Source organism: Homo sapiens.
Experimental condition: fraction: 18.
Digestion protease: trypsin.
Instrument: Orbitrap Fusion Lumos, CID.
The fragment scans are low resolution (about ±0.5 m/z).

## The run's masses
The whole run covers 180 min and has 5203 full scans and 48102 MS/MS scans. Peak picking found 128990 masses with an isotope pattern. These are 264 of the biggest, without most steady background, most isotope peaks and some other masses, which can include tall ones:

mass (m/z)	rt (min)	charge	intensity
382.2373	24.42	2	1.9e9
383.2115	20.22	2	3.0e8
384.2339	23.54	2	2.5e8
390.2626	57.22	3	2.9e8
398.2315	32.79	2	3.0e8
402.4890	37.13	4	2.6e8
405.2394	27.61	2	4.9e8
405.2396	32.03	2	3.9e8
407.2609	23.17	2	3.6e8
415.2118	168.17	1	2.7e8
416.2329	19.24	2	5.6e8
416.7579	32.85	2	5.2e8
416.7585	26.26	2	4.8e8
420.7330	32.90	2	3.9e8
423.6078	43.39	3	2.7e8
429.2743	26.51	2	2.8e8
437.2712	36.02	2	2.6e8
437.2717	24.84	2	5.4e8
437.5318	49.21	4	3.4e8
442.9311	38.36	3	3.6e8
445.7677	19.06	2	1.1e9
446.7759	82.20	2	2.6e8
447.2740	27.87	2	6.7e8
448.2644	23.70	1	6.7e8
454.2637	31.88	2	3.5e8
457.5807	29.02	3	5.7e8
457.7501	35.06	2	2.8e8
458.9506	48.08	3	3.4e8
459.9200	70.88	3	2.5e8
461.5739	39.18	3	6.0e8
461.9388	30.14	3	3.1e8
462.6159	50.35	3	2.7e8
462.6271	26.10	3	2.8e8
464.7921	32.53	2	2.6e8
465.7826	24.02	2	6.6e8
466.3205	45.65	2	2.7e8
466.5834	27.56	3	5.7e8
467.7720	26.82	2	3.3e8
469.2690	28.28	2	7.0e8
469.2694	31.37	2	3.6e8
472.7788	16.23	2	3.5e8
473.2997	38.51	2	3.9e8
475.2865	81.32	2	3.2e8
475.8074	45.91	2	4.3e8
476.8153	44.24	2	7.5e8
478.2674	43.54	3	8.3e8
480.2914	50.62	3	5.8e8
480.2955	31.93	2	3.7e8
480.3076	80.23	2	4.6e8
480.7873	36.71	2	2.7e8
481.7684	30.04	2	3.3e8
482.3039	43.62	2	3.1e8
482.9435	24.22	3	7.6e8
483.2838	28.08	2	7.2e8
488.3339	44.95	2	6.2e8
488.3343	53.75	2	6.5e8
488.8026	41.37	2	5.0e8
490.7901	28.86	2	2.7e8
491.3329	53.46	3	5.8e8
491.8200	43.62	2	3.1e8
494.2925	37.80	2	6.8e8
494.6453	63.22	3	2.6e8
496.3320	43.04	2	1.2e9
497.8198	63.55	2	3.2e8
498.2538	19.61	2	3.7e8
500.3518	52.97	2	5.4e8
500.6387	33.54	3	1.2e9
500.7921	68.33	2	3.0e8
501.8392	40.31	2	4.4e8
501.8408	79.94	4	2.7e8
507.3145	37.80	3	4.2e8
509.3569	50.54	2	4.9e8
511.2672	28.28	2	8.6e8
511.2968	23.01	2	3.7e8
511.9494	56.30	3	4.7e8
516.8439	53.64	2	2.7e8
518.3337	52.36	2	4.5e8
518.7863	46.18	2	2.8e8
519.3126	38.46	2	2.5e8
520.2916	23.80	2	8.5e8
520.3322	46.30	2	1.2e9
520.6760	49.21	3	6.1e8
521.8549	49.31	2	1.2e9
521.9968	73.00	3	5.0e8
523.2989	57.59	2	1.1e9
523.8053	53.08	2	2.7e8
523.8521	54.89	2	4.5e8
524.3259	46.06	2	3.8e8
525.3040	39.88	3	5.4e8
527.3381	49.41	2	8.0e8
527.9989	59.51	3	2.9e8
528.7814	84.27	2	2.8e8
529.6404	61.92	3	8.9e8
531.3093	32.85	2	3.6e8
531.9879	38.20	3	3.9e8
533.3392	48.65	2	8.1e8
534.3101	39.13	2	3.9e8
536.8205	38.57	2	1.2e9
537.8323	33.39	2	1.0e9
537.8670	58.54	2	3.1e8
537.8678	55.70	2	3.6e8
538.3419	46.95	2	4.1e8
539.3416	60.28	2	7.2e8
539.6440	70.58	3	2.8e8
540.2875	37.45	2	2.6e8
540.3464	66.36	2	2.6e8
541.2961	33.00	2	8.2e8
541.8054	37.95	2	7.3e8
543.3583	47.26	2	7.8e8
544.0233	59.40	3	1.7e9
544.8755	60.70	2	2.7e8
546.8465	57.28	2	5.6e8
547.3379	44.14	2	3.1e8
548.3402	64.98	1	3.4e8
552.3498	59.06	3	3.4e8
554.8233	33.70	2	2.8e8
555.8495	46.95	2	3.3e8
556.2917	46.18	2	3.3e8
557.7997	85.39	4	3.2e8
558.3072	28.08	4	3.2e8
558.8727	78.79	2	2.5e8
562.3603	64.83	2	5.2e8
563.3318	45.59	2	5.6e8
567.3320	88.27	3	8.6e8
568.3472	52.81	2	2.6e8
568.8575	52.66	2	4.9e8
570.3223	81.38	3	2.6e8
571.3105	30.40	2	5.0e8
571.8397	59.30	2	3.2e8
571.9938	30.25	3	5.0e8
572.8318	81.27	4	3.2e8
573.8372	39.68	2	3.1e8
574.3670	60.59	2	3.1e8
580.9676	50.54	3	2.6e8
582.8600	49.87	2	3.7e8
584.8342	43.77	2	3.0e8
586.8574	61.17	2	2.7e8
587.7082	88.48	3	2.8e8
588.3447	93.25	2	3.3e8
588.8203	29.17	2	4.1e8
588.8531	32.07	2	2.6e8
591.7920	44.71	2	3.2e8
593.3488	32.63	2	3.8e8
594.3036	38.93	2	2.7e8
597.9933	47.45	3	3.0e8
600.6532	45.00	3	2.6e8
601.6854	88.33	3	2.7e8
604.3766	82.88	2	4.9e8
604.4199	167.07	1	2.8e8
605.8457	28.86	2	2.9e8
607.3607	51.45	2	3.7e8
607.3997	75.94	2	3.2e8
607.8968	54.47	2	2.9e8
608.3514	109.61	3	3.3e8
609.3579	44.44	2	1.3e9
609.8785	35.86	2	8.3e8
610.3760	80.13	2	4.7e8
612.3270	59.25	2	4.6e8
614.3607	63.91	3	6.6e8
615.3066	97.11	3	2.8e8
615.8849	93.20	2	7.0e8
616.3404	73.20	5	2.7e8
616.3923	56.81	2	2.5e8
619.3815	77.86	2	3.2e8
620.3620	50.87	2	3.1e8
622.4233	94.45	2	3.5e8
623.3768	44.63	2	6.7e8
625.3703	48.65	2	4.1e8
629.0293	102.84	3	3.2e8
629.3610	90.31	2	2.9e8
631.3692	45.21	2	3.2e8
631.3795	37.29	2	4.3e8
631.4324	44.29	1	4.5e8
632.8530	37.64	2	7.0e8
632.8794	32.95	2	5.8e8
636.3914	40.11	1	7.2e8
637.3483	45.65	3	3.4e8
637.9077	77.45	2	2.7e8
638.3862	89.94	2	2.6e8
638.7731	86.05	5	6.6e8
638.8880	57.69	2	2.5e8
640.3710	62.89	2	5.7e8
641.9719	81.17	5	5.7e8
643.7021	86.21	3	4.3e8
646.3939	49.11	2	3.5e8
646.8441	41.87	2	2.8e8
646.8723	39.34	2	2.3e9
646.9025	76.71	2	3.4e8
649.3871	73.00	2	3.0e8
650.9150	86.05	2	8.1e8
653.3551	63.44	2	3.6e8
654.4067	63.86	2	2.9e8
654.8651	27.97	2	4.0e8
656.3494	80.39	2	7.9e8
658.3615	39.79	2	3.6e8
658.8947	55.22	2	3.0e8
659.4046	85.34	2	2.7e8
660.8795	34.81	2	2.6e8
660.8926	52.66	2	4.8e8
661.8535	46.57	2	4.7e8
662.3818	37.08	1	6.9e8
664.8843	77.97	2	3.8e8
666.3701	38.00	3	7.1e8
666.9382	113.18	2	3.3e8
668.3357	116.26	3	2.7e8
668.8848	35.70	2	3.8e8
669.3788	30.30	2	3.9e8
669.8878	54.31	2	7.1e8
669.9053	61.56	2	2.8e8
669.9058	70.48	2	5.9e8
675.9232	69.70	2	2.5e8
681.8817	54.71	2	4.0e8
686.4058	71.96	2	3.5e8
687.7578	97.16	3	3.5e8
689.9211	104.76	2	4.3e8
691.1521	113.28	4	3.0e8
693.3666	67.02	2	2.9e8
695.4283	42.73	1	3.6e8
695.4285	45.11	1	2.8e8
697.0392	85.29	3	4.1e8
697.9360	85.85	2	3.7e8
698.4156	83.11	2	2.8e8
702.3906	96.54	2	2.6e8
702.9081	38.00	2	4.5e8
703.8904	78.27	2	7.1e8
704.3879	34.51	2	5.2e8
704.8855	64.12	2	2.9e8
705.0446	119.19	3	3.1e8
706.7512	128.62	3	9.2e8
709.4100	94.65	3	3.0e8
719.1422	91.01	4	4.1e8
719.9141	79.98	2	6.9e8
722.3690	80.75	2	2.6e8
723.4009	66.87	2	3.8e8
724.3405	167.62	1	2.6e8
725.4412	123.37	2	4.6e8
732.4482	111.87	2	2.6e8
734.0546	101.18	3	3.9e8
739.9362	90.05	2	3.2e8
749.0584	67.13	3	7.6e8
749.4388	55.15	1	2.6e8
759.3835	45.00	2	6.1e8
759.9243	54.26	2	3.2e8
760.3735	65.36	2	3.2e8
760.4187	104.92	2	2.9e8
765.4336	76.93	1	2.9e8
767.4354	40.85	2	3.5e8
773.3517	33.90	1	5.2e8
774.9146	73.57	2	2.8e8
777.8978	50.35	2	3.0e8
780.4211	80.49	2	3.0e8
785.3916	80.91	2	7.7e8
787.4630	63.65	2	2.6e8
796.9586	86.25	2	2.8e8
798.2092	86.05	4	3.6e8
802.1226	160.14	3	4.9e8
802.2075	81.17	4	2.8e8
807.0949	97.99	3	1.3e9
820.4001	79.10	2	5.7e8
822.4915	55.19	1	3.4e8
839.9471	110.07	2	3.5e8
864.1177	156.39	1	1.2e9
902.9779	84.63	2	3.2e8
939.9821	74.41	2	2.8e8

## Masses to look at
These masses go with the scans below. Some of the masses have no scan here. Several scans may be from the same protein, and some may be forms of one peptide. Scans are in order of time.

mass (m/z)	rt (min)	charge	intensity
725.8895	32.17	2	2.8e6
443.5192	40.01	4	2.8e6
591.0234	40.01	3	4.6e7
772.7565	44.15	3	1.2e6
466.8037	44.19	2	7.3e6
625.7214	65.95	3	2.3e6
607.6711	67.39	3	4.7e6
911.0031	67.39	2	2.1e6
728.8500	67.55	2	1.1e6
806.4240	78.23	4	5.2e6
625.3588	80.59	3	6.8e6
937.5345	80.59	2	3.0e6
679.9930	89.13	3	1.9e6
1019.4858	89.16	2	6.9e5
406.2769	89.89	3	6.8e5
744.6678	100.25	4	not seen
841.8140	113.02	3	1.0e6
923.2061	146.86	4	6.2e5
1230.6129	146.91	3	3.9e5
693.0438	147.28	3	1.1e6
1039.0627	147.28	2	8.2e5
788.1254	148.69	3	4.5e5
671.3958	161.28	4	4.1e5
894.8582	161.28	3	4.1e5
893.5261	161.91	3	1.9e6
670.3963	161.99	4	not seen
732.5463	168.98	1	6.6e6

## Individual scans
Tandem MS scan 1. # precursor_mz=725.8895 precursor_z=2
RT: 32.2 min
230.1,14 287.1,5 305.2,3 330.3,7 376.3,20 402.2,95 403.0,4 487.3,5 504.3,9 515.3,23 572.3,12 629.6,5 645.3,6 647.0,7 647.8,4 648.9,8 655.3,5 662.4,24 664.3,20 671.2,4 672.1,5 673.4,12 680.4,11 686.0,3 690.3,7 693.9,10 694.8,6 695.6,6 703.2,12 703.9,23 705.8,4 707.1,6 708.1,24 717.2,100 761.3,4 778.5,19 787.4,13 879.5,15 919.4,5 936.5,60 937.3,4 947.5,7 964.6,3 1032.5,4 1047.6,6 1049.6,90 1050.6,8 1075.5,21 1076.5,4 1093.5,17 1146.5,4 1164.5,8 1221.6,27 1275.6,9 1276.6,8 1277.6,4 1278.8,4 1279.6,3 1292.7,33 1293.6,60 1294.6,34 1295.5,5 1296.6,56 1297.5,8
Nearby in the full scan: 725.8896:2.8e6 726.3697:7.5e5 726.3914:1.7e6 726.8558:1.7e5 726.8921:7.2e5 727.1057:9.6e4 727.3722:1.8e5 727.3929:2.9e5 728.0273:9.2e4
Putative IDs:
1. [+229.1629]-GDIGTNC[+57.0215]QK[+229.1629], probability 99%
Labelled peaks: b1+ = 287.1; y1+ = 376.3; b2+ = 402.2; y2+ = 504.3; b3+ = 515.3; b4+ = 572.3; a5+ = 645.3; y3+ = 664.3; b5+ = 673.4; precursor-H2O++ = 717.2; y4+ = 778.5; b6+ = 787.4; y5+ = 879.5; y6+ = 936.5; y6+ isotope = 937.3; b7+ = 947.5; y7-NH3+ = 1032.5; a8+ = 1047.6; y7+ = 1049.6; y7+ isotope = 1050.6; b8+ = 1075.5; b8+ isotope = 1076.5; y8-H2O+ = 1146.5; y8+ = 1164.5

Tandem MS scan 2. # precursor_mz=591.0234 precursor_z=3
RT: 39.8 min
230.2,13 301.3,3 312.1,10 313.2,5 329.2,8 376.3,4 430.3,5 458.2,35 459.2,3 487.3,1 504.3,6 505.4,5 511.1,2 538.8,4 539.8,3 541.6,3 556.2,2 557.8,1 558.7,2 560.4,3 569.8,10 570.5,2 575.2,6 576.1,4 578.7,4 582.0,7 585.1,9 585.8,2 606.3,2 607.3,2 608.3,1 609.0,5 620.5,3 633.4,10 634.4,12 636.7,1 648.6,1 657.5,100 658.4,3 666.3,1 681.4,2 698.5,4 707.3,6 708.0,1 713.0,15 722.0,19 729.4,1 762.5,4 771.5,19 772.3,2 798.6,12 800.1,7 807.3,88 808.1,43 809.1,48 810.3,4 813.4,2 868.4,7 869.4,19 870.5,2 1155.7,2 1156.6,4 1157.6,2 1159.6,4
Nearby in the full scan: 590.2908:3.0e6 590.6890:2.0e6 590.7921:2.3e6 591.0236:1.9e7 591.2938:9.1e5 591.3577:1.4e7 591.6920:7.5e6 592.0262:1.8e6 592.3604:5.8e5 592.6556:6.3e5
Putative IDs:
1. [+229.1629]-VEPPK[+229.1629]EEQK[+229.1629], probability 99%
Labelled peaks: a1+ = 301.3; b1+ = 329.2; y1+ = 376.3; a2+ = 430.3; b2+ = 458.2; b2+ isotope = 459.2; y2+ = 504.3; y5++ = 560.4; b6++ = 569.8; precursor-H2O+++ = 585.1; y6++ = 609.0; y3+ = 633.4; b7++ or b4-H2O+ = 634.4; y7++ = 657.5; b8++ = 698.5; y8-H2O++ = 713.0; y8++ = 722.0; y4+ = 762.5

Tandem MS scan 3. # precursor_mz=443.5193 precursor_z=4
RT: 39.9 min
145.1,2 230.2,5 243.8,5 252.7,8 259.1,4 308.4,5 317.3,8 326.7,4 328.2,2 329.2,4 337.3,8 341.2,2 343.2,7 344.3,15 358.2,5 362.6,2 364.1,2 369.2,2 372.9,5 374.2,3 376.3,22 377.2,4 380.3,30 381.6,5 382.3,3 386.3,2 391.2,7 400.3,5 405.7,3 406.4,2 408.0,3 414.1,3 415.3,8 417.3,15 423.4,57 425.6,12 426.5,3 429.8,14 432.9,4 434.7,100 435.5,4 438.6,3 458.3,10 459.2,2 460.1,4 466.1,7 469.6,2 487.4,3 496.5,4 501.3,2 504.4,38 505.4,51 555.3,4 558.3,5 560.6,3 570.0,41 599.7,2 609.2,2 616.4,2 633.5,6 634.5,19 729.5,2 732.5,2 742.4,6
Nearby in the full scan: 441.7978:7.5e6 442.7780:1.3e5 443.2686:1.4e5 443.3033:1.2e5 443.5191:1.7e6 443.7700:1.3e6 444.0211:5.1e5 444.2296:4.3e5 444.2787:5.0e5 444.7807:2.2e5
Same neutral mass as scan 2, in a different charge state and at about the same time. The peaks in common include scan 2's b1+, b2+, b6++, y1+, y2+ and y3+.
Putative IDs:
1. [+229.1629]-VEPPK[+229.1629]EEQK[+229.1629], probability 99%
Labelled peaks: y2++ = 252.7; b1+ = 329.2; y1+ = 376.3; y1+ isotope = 377.2; b2+ = 458.3; b2+ isotope = 459.2; y2+ = 504.4; b5++ = 505.4; b3+ = 555.3; b6++ = 570.0; y3+ = 633.5; b7++ = 634.5

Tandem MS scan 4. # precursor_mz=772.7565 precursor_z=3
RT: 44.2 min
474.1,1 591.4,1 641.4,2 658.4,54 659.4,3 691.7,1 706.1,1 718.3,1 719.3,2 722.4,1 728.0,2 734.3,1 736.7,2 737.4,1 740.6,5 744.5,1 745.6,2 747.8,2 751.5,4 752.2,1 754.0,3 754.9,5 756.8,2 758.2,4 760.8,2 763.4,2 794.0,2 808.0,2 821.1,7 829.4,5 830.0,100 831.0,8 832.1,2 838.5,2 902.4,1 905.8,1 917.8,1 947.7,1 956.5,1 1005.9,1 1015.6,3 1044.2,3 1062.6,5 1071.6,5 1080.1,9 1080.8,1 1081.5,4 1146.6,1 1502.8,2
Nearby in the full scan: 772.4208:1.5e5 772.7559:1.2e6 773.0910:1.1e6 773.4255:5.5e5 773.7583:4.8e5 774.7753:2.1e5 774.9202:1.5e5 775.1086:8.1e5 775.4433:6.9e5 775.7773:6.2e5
Putative IDs:
1. [+229.1629]-GPEQTSGQTAK[+229.1629]DPSVSIR, probability 90%
Labelled peaks: y6+ = 658.4; y6+ isotope = 659.4; b12-H2O++ = 821.1; b6+ = 829.4; b12++ = 830.0; b17-H2O++ = 1062.6; b17++ = 1071.6

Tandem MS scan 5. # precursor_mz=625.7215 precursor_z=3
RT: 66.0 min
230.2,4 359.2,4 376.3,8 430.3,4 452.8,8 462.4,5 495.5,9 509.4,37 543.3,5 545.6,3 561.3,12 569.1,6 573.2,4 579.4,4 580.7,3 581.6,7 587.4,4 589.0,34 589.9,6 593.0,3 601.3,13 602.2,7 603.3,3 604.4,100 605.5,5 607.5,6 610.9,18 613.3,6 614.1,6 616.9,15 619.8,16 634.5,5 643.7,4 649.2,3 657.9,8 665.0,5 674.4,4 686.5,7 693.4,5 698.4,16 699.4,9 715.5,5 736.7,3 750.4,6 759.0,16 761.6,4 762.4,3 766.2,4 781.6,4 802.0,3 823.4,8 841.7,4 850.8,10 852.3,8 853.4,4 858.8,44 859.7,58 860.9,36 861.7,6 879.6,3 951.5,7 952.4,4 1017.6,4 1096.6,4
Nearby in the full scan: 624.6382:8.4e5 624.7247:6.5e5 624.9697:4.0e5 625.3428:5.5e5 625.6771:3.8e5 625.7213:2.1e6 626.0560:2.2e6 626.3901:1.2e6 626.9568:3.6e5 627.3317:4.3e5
Putative IDs:
1. [+229.1629]-ETSK[+229.1629]LPSLGQK[+229.1629], probability 99%
Labelled peaks: y1+ = 376.3; b5++ = 509.4; y3-H2O+ = 543.3; y3+ = 561.3; b7++ = 601.3; precursor-H2O+++ = 619.8; b8++ = 657.9; y8++ = 665.0; y4+ = 674.4; b9++ = 686.5; y10++ = 759.0; y5+ = 761.6; y6+ = 858.8; b5+ = 1017.6

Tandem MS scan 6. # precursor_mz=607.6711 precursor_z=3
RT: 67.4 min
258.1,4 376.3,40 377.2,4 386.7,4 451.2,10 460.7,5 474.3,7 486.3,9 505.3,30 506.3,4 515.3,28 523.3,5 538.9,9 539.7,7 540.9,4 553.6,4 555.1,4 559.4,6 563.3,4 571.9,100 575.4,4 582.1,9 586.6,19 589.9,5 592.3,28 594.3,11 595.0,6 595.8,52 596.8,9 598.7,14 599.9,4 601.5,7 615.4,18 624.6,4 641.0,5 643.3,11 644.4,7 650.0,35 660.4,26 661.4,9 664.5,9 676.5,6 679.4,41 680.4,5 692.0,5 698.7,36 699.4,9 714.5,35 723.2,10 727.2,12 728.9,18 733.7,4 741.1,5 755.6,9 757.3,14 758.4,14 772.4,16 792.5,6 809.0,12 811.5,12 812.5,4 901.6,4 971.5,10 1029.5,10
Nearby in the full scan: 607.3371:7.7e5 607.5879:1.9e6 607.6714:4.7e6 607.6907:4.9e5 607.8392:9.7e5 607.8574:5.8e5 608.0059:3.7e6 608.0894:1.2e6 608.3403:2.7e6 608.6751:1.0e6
Putative IDs:
1. [+229.1629]-ATELQEQLSSEK[+229.1629], probability 99%
Labelled peaks: y1+ = 376.3; y1+ isotope = 377.2; b6++ = 451.2; y6++ = 460.7; y2+ = 505.3; b7++ = 515.3; b8++ = 571.9; y3-NH3+ = 575.4; y3+ = 592.3; b9++ = 615.4; b10-H2O++ = 650.0; y4+ = 679.4; y4+ isotope = 680.4; b11-H2O++ = 714.5; b11++ = 723.2; b5+ = 772.4; y5+ = 792.5; b6+ = 901.6; b7+ = 1029.5

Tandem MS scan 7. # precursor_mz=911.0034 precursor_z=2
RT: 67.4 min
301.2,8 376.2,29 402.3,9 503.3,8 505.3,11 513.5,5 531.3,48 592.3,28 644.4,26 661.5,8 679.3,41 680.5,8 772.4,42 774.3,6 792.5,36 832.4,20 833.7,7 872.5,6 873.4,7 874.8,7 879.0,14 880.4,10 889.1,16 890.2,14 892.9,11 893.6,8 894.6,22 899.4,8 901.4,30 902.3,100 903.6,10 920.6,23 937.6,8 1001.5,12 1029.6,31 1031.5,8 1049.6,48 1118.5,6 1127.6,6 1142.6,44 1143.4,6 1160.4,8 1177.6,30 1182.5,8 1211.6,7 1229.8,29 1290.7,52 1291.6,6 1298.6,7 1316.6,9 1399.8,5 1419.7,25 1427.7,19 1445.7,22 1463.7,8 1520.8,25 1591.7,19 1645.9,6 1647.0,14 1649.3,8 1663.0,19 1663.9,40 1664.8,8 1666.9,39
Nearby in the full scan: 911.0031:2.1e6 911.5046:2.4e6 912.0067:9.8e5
Same neutral mass as scan 6, in a different charge state and at about the same time. The peaks in common include that scan's b5+, b6+, b7+, y1+, y2+, y3+, y4+ and y5+.
Putative IDs:
1. [+229.1629]-ATELQEQLSSEK[+229.1629], probability 99%
Labelled peaks: b1+ = 301.2; y1+ = 376.2; b2+ = 402.3; a3+ = 503.3; y2+ = 505.3; b3+ = 531.3; y3+ = 592.3; b4+ = 644.4; y4+ = 679.3; y4+ isotope = 680.5; b5+ = 772.4; y5+ = 792.5; a6+ = 873.4; b6+ = 901.4; precursor-H2O++ = 902.3; y6+ = 920.6; a7+ = 1001.5; b7+ = 1029.6; y7-H2O+ = 1031.5; y7+ = 1049.6; b8+ = 1142.6; b8+ isotope = 1143.4; y8+ = 1177.6; b9-H2O+ = 1211.6; b9+ = 1229.8; y9+ = 1290.7; y9+ isotope = 1291.6; b10-H2O+ = 1298.6; b10+ = 1316.6; y10+ = 1419.7; b11-H2O+ = 1427.7; b11+ = 1445.7; y11+ = 1520.8

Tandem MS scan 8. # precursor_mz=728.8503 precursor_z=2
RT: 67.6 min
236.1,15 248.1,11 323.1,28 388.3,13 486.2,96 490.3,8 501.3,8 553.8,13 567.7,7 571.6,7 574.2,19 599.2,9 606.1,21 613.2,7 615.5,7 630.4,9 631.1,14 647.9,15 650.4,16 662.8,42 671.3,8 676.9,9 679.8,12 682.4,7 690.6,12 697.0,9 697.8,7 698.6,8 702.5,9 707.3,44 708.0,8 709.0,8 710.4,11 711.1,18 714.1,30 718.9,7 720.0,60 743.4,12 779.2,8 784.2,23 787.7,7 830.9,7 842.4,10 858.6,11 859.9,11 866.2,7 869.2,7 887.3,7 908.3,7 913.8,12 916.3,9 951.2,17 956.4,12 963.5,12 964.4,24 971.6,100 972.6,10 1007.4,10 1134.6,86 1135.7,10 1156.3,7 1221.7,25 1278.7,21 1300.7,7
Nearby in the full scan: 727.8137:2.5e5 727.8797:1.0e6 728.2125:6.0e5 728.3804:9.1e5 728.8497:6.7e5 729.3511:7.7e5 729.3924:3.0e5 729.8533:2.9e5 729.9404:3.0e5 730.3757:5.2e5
Putative IDs:
1. [+229.1629]-ASLNGADIYSGC[+57.0215], probability 99%
Labelled peaks: y2+ = 236.1; y3+ = 323.1; b2+ = 388.3; y4+ = 486.2; b3+ = 501.3; y5+ = 599.2; b4+ = 615.5; precursor-H2O++ = 720.0; b6+ = 743.4; y8+ = 842.4; b7+ = 858.6; y9+ = 956.4; b8+ = 971.6; b8+ isotope = 972.6; b9+ = 1134.6; b9+ isotope = 1135.7; b10+ = 1221.7; b11+ = 1278.7

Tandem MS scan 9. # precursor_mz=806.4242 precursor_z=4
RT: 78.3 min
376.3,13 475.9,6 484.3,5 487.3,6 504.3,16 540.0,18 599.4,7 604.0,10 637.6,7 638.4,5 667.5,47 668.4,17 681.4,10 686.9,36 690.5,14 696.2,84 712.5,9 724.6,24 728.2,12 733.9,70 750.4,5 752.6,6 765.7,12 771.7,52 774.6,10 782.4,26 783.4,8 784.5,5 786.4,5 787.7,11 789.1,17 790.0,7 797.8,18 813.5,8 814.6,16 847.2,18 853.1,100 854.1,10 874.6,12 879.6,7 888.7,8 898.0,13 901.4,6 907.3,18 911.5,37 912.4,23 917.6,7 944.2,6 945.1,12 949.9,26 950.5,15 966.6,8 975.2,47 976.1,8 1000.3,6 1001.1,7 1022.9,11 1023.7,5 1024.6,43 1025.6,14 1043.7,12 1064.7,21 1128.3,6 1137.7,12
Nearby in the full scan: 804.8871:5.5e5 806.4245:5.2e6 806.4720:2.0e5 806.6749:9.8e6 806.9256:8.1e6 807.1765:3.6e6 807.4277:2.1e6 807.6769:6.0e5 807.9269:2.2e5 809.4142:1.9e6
Putative IDs:
1. [+229.1629]-QQILTHQQQLEEQDHLLEDYQK[+229.1629], probability 99%
Labelled peaks: y1+ = 376.3; b6++ = 475.9; y2-NH3+ = 487.3; y2+ = 504.3; b7++ = 540.0; b3+ = 599.4; b8++ = 604.0; y3+ = 667.5; y3+ isotope = 668.4; b15+++ = 696.2; b4+ = 712.5; b10++ = 724.6; b16+++ = 733.9; b17+++ = 771.7; y4+ = 782.4; y4+ isotope = 783.4; b11++ = 789.1; b5+ = 813.5; b19+++ = 853.1; y12++ = 888.7; y5+ = 911.5; y5+ isotope = 912.4; b13++ = 917.6; y13++ = 945.1; b6+ = 950.5; b14++ = 975.2; y6+ = 1024.6; y6+ isotope = 1025.6; b15++ = 1043.7; y7+ = 1137.7

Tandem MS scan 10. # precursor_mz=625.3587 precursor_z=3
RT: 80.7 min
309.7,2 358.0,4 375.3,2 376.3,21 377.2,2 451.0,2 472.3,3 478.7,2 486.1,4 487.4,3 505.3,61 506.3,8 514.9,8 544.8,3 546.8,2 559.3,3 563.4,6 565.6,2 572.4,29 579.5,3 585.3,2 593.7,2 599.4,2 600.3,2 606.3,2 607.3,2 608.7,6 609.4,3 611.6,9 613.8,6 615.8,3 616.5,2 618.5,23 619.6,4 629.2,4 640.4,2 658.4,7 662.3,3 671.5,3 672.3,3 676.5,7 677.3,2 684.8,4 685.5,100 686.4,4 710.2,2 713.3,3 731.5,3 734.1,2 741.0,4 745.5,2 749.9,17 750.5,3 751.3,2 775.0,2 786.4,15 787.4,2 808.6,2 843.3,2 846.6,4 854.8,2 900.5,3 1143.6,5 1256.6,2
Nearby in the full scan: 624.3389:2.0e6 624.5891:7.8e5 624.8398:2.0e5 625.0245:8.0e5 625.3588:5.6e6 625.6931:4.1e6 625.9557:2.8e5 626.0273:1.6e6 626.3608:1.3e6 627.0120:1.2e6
Putative IDs:
1. [+229.1629]-ELSVQNQDLIEK[+229.1629], probability 99%
Labelled peaks: y3++ = 309.7; y1+ = 376.3; y1+ isotope = 377.2; b6++ = 451.0; b2+ = 472.3; y2-H2O+ = 487.4; y2+ = 505.3; y2+ isotope = 506.3; b7++ = 514.9; y7++ = 544.8; b3+ = 559.3; b8-H2O++ = 563.4; b8++ = 572.4; y3+ = 618.5; y3+ isotope = 619.6; b10++ = 685.5; y4+ = 731.5; b11-H2O++ = 741.0; b5+ = 786.4; b5+ isotope = 787.4; y5+ = 846.6; b6+ = 900.5; b8+ = 1143.6

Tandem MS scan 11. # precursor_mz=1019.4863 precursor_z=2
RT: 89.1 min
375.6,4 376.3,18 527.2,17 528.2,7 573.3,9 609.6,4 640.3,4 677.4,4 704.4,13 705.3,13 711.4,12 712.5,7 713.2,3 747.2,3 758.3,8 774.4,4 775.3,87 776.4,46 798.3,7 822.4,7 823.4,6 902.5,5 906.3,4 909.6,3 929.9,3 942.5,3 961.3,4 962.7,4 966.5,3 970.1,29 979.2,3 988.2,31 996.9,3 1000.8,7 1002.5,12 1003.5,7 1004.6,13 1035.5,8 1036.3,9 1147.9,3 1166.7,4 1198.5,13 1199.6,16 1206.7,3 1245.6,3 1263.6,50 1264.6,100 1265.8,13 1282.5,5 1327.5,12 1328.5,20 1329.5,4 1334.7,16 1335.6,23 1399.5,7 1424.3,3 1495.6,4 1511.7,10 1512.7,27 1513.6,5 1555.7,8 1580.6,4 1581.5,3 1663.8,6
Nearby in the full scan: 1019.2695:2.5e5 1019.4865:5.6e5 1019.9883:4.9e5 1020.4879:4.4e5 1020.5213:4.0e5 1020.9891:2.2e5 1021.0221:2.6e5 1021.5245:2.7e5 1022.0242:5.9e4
Putative IDs:
1. [+229.1629]-DNNMAPYYEALC[+47.9847]K[+229.1629], probability 90%
Labelled peaks: y1+ = 376.3; y2+ = 527.2; y2+ isotope = 528.2; b3+ = 573.3; y3+ = 640.3; b4+ = 704.4; y4+ = 711.4; y4+ isotope = 712.5; b5-NH3+ = 758.3; b5+ = 775.3; b5+ isotope = 776.4; y5-H2O+ = 822.4; b7+ = 1035.5; b8+ = 1198.5; y8-H2O+ = 1245.6; y8+ = 1263.6; b9+ = 1327.5; y9+ = 1334.7; b11+ = 1511.7

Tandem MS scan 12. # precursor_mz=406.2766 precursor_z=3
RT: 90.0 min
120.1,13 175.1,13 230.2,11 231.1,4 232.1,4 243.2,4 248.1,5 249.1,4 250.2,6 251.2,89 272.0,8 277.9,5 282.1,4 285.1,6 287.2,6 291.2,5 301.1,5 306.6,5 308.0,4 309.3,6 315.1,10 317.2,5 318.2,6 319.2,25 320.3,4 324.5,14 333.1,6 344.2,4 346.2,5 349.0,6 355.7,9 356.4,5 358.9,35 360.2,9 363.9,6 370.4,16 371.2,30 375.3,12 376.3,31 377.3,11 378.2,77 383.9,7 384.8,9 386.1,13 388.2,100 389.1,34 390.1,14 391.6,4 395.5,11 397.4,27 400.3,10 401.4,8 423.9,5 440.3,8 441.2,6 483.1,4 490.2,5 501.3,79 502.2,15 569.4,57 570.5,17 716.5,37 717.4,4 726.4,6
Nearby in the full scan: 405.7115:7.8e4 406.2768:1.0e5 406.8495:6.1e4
Putative IDs: none found

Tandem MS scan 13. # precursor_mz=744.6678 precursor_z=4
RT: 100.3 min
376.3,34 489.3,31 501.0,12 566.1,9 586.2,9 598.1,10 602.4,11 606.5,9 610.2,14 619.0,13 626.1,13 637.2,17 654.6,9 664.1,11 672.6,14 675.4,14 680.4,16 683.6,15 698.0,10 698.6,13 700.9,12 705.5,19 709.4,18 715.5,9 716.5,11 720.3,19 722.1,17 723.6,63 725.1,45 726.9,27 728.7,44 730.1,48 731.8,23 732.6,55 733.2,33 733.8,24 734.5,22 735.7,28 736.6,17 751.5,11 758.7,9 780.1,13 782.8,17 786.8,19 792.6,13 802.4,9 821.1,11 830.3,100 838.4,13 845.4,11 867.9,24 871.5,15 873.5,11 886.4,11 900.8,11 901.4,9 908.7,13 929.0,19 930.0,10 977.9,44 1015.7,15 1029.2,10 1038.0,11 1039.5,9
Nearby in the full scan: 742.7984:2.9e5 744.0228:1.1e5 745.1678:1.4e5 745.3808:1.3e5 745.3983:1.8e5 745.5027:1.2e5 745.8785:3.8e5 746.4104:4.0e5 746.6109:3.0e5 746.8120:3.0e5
Putative IDs: not identified

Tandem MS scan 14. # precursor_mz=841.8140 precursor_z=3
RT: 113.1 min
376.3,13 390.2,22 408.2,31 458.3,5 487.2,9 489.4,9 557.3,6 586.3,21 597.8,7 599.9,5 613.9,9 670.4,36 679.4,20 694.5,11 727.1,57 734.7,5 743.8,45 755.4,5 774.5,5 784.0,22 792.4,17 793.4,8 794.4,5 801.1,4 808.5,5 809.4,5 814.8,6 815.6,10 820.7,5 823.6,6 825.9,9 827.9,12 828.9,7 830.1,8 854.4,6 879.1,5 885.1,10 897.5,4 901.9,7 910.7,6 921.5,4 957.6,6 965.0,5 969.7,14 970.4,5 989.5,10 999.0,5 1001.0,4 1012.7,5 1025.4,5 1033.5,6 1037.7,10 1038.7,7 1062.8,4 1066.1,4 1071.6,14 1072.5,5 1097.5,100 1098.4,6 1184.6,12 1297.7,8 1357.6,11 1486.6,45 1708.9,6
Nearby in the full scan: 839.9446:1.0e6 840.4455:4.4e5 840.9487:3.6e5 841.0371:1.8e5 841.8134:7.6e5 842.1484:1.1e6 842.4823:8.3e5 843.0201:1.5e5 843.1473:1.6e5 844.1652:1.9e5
Putative IDs:
1. [+229.1629]-DLK[+229.1629]PSNLLLNTTC[+47.9847]DLK[+229.1629], probability 80%
2. [+229.1629]-DLK[+229.1629]PSNLLINTTC[+47.9847]DLK[+229.1629], probability 5%
Labelled peaks, assuming the first: y1+ = 376.3; b3++ = 408.2; b2+ = 458.3; y2+ = 489.4; b6++ = 557.3; b7++ = 613.9; b8++ = 670.4; b9++ = 727.1; y4+ = 755.4; b10++ = 784.0; b3+ = 815.6; b11-H2O++ or b11-NH3++ = 825.9; b12++ = 885.1; y6+ = 957.6; y14++ = 1033.5; y7+ = 1071.6; y7+ isotope = 1072.5; y8+ = 1184.6; y9+ = 1297.7; y13+ = 1708.9

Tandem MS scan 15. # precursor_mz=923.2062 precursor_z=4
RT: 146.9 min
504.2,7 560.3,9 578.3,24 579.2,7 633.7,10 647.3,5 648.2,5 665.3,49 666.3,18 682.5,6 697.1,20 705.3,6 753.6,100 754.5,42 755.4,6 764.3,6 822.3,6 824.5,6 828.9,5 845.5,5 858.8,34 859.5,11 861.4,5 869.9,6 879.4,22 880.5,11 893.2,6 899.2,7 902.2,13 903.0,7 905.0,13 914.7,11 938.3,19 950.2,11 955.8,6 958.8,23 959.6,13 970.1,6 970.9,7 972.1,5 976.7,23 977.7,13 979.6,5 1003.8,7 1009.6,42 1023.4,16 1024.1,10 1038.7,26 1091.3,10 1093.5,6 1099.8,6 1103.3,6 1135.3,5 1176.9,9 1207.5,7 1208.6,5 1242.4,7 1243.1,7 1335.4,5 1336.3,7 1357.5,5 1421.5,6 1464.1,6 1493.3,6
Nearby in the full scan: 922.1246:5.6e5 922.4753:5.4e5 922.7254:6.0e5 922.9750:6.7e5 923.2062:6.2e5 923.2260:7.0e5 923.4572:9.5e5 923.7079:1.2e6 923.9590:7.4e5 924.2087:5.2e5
Putative IDs:
1. [+229.1629]-K[+229.1629]LM[+15.9949]SANASDLPLSIEC[+57.0215]FMNDVDVSGTMNR, probability 99%
Labelled peaks: y4-NH3+ = 504.2; y5-H2O+ or b6++ = 560.3; y5+ = 578.3; y5+ isotope = 579.2; y6-H2O+ = 647.3; y6+ = 665.3; y6+ isotope = 666.3; b2-H2O+ = 682.5; b9++ = 697.1; b10++ = 753.6; y7+ = 764.3; b12++ = 858.8; y8-H2O+ = 861.4; y8+ = 879.4; y8+ isotope = 880.5; b13++ = 902.2; b14++ = 958.8; b15++ = 1023.4; y10+ = 1093.5; b16++ = 1103.3; b17++ = 1176.9; y11+ = 1207.5; y11+ isotope = 1208.6

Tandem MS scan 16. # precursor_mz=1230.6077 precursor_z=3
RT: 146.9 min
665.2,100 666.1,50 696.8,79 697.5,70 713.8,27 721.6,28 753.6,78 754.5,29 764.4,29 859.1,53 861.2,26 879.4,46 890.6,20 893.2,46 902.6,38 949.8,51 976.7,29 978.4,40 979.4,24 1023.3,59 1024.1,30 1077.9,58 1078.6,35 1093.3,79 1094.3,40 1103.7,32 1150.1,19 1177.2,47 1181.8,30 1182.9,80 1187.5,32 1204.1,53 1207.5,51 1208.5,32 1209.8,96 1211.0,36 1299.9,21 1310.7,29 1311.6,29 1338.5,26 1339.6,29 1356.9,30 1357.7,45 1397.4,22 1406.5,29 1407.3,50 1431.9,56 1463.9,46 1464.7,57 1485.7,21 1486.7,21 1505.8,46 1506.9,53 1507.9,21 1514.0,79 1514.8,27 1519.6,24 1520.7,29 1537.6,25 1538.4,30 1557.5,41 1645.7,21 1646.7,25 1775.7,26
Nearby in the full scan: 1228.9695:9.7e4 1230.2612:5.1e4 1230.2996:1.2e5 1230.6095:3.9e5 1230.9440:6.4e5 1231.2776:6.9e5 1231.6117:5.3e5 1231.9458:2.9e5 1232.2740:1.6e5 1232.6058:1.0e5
Same neutral mass as scan 15, at another charge and at about the same time. The peaks in common include that scan's b9++, b10++, b15++, y6+, y7+, y8+ and y11+.
Putative IDs:
1. [+229.1629]-K[+229.1629]LM[+15.9949]SANASDLPLSIEC[+57.0215]FMNDVDVSGTMNR, probability 90%
Labelled peaks: y6+ = 665.2; y6+ isotope = 666.1; b9++ = 696.8; b10++ = 753.6; y7+ = 764.4; y8-H2O+ = 861.2; y8+ = 879.4; y9+ = 978.4; y9+ isotope = 979.4; b15++ = 1023.3; y10+ or y19++ = 1093.3; y11+ = 1207.5; y11+ isotope = 1208.5; y12+ = 1338.5; b20++ = 1356.9; b21-H2O++ = 1397.4; b21++ = 1406.5; b22++ = 1463.9; y13+ = 1485.7; y13+ isotope = 1486.7; b10+ = 1505.8; b10+ isotope = 1506.9; y14+ = 1645.7; y14+ isotope = 1646.7

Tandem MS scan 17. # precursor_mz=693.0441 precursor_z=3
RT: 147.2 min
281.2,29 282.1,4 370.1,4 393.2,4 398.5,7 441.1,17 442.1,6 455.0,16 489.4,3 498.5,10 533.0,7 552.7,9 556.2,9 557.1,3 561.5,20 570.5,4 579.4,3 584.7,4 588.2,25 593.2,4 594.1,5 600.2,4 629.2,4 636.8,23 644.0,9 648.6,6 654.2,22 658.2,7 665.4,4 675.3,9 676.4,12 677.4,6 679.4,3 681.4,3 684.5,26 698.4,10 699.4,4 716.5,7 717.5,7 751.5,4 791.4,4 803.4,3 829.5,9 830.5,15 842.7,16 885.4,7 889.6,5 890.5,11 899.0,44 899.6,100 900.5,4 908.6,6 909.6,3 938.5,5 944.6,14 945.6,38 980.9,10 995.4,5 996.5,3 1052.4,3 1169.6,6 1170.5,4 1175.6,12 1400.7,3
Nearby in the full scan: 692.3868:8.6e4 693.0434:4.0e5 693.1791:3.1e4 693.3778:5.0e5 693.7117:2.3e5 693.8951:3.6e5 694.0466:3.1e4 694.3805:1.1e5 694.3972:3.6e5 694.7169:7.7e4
Putative IDs:
1. [+229.1629]-ILQNPISSGFNPEGIYV, probability 90%
Labelled peaks: y2+ = 281.2; b6++ = 455.0; b7++ or y9++ = 498.5; b9-H2O++ = 561.5; b9++ = 570.5; b10++ = 644.0; b4+ = 698.4; b4+ isotope = 699.4; y7+ = 791.4; b14++ = 842.7; b15++ = 899.0; b6+ = 908.6; b6+ isotope = 909.6; y8+ = 938.5; b16++ = 980.9; y11+ = 1169.6; y11+ isotope = 1170.5; b11+ = 1400.7

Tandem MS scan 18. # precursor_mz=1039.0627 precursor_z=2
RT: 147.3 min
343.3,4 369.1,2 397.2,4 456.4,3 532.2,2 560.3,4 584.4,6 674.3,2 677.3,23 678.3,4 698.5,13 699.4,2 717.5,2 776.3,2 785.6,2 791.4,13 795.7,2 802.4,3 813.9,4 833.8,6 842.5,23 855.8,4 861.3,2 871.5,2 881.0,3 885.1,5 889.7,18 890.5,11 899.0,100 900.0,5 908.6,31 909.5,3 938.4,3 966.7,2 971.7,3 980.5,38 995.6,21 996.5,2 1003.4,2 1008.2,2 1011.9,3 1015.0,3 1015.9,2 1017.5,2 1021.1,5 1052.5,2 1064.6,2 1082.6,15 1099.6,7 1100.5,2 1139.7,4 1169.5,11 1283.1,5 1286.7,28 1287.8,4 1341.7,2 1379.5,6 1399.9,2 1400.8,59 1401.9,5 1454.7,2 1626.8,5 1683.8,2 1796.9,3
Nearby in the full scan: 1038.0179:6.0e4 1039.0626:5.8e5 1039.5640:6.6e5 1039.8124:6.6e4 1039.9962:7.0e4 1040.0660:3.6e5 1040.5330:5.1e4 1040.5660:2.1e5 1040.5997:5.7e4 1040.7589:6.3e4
Same neutral mass as scan 17, at another charge and at about the same time. The peaks in common include scan 17's b4+, b6+, b11+, y7+, y8+ and y11+.
Putative IDs:
1. [+229.1629]-ILQNPISSGFNPEGIYV, probability 99%
Labelled peaks: b1+ = 343.3; b2+ = 456.4; b3+ = 584.4; y6+ = 677.3; y6+ isotope = 678.3; b4+ = 698.5; b4+ isotope = 699.4; y7+ = 791.4; b6+ = 908.6; b6+ isotope = 909.5; y8+ = 938.4; b7+ or y9+ = 995.6; y10+ = 1082.6; b9+ = 1139.7; y11+ = 1169.5; b10+ = 1286.7; b10+ isotope = 1287.8; b11+ = 1400.8; b11+ isotope = 1401.9; b13+ = 1626.8; b14+ = 1683.8; b15+ = 1796.9

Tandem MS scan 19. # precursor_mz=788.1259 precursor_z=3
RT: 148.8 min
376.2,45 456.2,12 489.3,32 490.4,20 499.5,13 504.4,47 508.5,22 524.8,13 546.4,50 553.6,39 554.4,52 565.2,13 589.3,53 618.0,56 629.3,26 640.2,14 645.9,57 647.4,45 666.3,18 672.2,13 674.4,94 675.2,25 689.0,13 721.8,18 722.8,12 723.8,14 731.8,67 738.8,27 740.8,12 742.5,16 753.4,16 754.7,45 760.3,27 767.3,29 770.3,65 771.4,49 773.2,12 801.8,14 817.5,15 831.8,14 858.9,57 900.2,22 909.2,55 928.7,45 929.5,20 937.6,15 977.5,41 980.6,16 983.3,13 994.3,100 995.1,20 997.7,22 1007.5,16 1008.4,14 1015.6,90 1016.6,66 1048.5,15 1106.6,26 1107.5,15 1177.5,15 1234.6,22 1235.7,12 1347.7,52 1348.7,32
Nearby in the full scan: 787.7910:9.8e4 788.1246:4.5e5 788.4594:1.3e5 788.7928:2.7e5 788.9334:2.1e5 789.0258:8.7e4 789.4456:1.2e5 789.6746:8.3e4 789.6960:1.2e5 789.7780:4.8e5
Putative IDs:
1. [+229.1629]-SN[+0.9840]LAYDIVQLPTGLTGIK[+229.1629], probability 65%
Labelled peaks: y1+ = 376.2; y2+ = 489.3; y8++ = 508.5; y3+ = 546.4; y9++ = 565.2; b9++ = 618.0; y4+ = 647.4; b10++ = 674.4; y5-H2O+ = 742.5; y5+ = 760.3; b12++ = 773.2; b13++ = 801.8; y6+ = 817.5; b14++ = 858.9; b15-H2O++ = 900.2; b15++ = 909.2; b16++ = 937.6; b17++ = 994.3; b7+ = 1007.5; y8+ = 1015.6; y8+ isotope = 1016.6; b8+ = 1106.6; b8+ isotope = 1107.5; b9+ = 1234.6; b9+ isotope = 1235.7; b10+ = 1347.7; b10+ isotope = 1348.7

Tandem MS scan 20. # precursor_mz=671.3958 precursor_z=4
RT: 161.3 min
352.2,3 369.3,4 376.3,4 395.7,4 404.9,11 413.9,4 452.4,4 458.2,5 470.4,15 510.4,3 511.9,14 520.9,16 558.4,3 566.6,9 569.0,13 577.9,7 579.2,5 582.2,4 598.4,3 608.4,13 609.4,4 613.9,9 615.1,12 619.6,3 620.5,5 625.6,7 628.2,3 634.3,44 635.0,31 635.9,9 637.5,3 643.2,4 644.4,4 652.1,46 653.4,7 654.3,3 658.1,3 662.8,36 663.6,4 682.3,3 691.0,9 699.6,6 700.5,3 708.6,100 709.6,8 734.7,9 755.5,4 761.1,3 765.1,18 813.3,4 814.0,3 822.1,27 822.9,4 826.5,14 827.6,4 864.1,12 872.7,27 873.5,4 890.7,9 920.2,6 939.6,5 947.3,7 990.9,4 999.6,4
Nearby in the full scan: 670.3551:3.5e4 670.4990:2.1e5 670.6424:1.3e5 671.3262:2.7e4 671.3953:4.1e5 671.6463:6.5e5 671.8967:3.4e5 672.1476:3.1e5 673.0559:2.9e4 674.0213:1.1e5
Putative IDs:
1. [+229.1629]-EVPLSALTNILSAQLISHW[+3.9949]K[+229.1629], probability 90%
Labelled peaks: y1+ = 376.3; b2+ = 458.2; b7++ = 470.4; b8++ = 520.9; y2+ = 566.6; y8++ = 608.4; b10++ = 634.3; y9++ = 652.1; b11++ = 691.0; y10++ = 708.6; b12++ = 734.7; b5+ = 755.5; y11++ = 765.1; y12++ = 822.1; b6+ = 826.5; b6+ isotope = 827.6; y13++ = 872.7; b15++ = 890.7; b7+ = 939.6

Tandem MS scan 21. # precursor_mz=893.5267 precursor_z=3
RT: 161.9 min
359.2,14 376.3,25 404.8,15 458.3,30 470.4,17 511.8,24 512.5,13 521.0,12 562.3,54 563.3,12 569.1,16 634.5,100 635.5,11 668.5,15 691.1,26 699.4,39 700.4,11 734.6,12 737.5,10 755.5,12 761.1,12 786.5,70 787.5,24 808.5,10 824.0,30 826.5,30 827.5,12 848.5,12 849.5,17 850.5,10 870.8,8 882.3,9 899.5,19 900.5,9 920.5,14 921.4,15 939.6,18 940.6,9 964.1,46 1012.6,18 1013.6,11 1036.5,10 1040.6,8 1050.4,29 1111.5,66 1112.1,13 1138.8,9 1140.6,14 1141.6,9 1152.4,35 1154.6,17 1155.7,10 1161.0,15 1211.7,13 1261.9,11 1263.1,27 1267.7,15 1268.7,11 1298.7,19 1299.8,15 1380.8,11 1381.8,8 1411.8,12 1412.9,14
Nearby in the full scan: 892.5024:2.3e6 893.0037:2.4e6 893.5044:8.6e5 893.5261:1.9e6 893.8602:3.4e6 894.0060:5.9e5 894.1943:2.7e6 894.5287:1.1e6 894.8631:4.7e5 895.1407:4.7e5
Relative to scan 20, this peptide measures about 4.00 Da lighter. Recurring here: that scan's b2+, b5+, b6+, b7+, b10++, b11++, b12++ and y1+. Shifted by that mass, divided by the ion's charge: scan 20's y2+ to 562.3, y13++ to 870.8.
Putative IDs:
1. [+229.1629]-EVPLSALTNILSAQLISHWK[+229.1629], probability 99%
Labelled peaks: b1+ = 359.2; y1+ = 376.3; b2+ = 458.3; y2+ = 562.3; y2+ isotope = 563.3; b10++ = 634.5; b4+ = 668.5; b11++ = 691.1; y3+ = 699.4; y3+ isotope = 700.4; b12++ = 734.6; b5-H2O+ = 737.5; b5+ = 755.5; b13-H2O++ = 761.1; y4+ = 786.5; y4+ isotope = 787.5; b6-H2O+ = 808.5; b6+ = 826.5; b6+ isotope = 827.5; y13++ = 870.8; y5+ = 899.5; y5+ isotope = 900.5; b7+ = 939.6; b7+ isotope = 940.6; y6+ = 1012.6; y6+ isotope = 1013.6; b8+ = 1040.6; y18++ = 1111.5; y7+ = 1140.6; y7+ isotope = 1141.6; b19++ = 1152.4; b9+ = 1154.6; b9+ isotope = 1155.7; y19++ = 1161.0; y8+ = 1211.7; b10+ = 1267.7; b10+ isotope = 1268.7; y9+ = 1298.7; y9+ isotope = 1299.8; b11+ = 1380.8; b11+ isotope = 1381.8; y10+ = 1411.8

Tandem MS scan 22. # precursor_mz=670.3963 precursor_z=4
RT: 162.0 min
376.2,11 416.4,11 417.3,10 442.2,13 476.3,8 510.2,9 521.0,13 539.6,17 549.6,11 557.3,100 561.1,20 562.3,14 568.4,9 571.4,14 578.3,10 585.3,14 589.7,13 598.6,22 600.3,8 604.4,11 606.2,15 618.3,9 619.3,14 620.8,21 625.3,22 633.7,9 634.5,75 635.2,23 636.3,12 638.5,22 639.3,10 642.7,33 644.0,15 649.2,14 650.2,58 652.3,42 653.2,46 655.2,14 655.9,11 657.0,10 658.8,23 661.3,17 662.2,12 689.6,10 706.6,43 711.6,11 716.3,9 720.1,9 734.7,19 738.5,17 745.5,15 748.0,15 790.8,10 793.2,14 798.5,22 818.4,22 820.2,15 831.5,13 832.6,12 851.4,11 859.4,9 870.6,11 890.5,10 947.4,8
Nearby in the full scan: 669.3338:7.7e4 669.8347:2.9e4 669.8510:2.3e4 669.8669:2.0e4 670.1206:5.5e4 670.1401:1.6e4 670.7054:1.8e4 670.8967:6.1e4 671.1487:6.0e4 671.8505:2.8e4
The same neutral mass as scan 21, at another charge and at about the same time. The peaks in common include scan 21's b10++, b12++, y1+ and y13++.
Putative IDs:
1. [+229.1629]-EVPLSALTNILSAQLISHWK[+229.1629], probability 90%
Labelled peaks: y1+ = 376.2; b10++ = 634.5; y9++ or b4-H2O+ = 650.2; y10++ = 706.6; b12++ = 734.7; y12++ = 820.2; y13++ = 870.6; b15++ = 890.5

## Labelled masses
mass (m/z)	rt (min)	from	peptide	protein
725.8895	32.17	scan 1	[+229.1629]-GDIGTNC[+57.0215]QK[+229.1629]	EXPH5
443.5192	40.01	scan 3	[+229.1629]-VEPPK[+229.1629]EEQK[+229.1629]	HSPA4
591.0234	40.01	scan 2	[+229.1629]-VEPPK[+229.1629]EEQK[+229.1629]	HSPA4
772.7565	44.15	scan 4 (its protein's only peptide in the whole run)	[+229.1629]-GPEQTSGQTAK[+229.1629]DPSVSIR	BOD1L1 (rests on one peptide)
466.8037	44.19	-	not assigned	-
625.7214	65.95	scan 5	[+229.1629]-ETSK[+229.1629]LPSLGQK[+229.1629]	EXPH5
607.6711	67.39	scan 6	[+229.1629]-ATELQEQLSSEK[+229.1629]	AKAP9
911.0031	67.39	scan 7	[+229.1629]-ATELQEQLSSEK[+229.1629]	AKAP9
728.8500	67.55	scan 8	[+229.1629]-ASLNGADIYSGC[+57.0215]	HNRNPL
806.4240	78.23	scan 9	[+229.1629]-QQILTHQQQLEEQDHLLEDYQK[+229.1629]	AKAP9
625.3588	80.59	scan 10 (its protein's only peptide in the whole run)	[+229.1629]-ELSVQNQDLIEK[+229.1629]	CEP85 (rests on one peptide)
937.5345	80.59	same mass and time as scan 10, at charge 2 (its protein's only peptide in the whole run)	[+229.1629]-ELSVQNQDLIEK[+229.1629]	CEP85 (rests on one peptide)
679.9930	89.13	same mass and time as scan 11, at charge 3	[+229.1629]-DNNMAPYYEALC[+47.9847]K[+229.1629]	PSMD6
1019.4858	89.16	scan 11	[+229.1629]-DNNMAPYYEALC[+47.9847]K[+229.1629]	PSMD6
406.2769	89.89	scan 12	not assigned	-
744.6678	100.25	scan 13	not assigned	-
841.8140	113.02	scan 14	[+229.1629]-DLK[+229.1629]PSNLLLNTTC[+47.9847]DLK[+229.1629] (I or L uncertain)	MAPK1 (or a close relative)
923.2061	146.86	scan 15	[+229.1629]-K[+229.1629]LM[+15.9949]SANASDLPLSIEC[+57.0215]FMNDVDVSGTMNR	HSPA4
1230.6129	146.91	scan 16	[+229.1629]-K[+229.1629]LM[+15.9949]SANASDLPLSIEC[+57.0215]FMNDVDVSGTMNR	HSPA4
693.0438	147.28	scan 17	[+229.1629]-ILQNPISSGFNPEGIYV	RASSF8
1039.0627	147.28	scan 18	[+229.1629]-ILQNPISSGFNPEGIYV	RASSF8
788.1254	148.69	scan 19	[+229.1629]-SN[+0.9840]LAYDIVQLPTGLTGIK[+229.1629] (uncertain)	HSPA4, if the peptide is right
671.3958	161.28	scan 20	[+229.1629]-EVPLSALTNILSAQLISHW[+3.9949]K[+229.1629]	SERPINE1
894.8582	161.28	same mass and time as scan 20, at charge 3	[+229.1629]-EVPLSALTNILSAQLISHW[+3.9949]K[+229.1629]	SERPINE1
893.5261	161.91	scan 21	[+229.1629]-EVPLSALTNILSAQLISHWK[+229.1629]	SERPINE1
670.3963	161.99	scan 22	[+229.1629]-EVPLSALTNILSAQLISHWK[+229.1629]	SERPINE1
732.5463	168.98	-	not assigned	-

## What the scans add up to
- Scans 1 and 5: 2 peptides of Exophilin-5 (EXPH5, Q8NEV8). These scans cover residues 137-147 and 1486-1494 of its 1989 residues.
- Scans 2, 3, 15 and 16: 2 peptides of Heat shock 70 kDa protein 4 (HSPA4, P34932). These scans cover residues 275-303 and 790-798 of its 840 residues. Scan 19 may belong here too.
- Scans 6, 7 and 9: 2 peptides of A-kinase anchor protein 9 (AKAP9, Q99996). These scans cover residues 268-289 and 3147-3158 of its 3907 residues.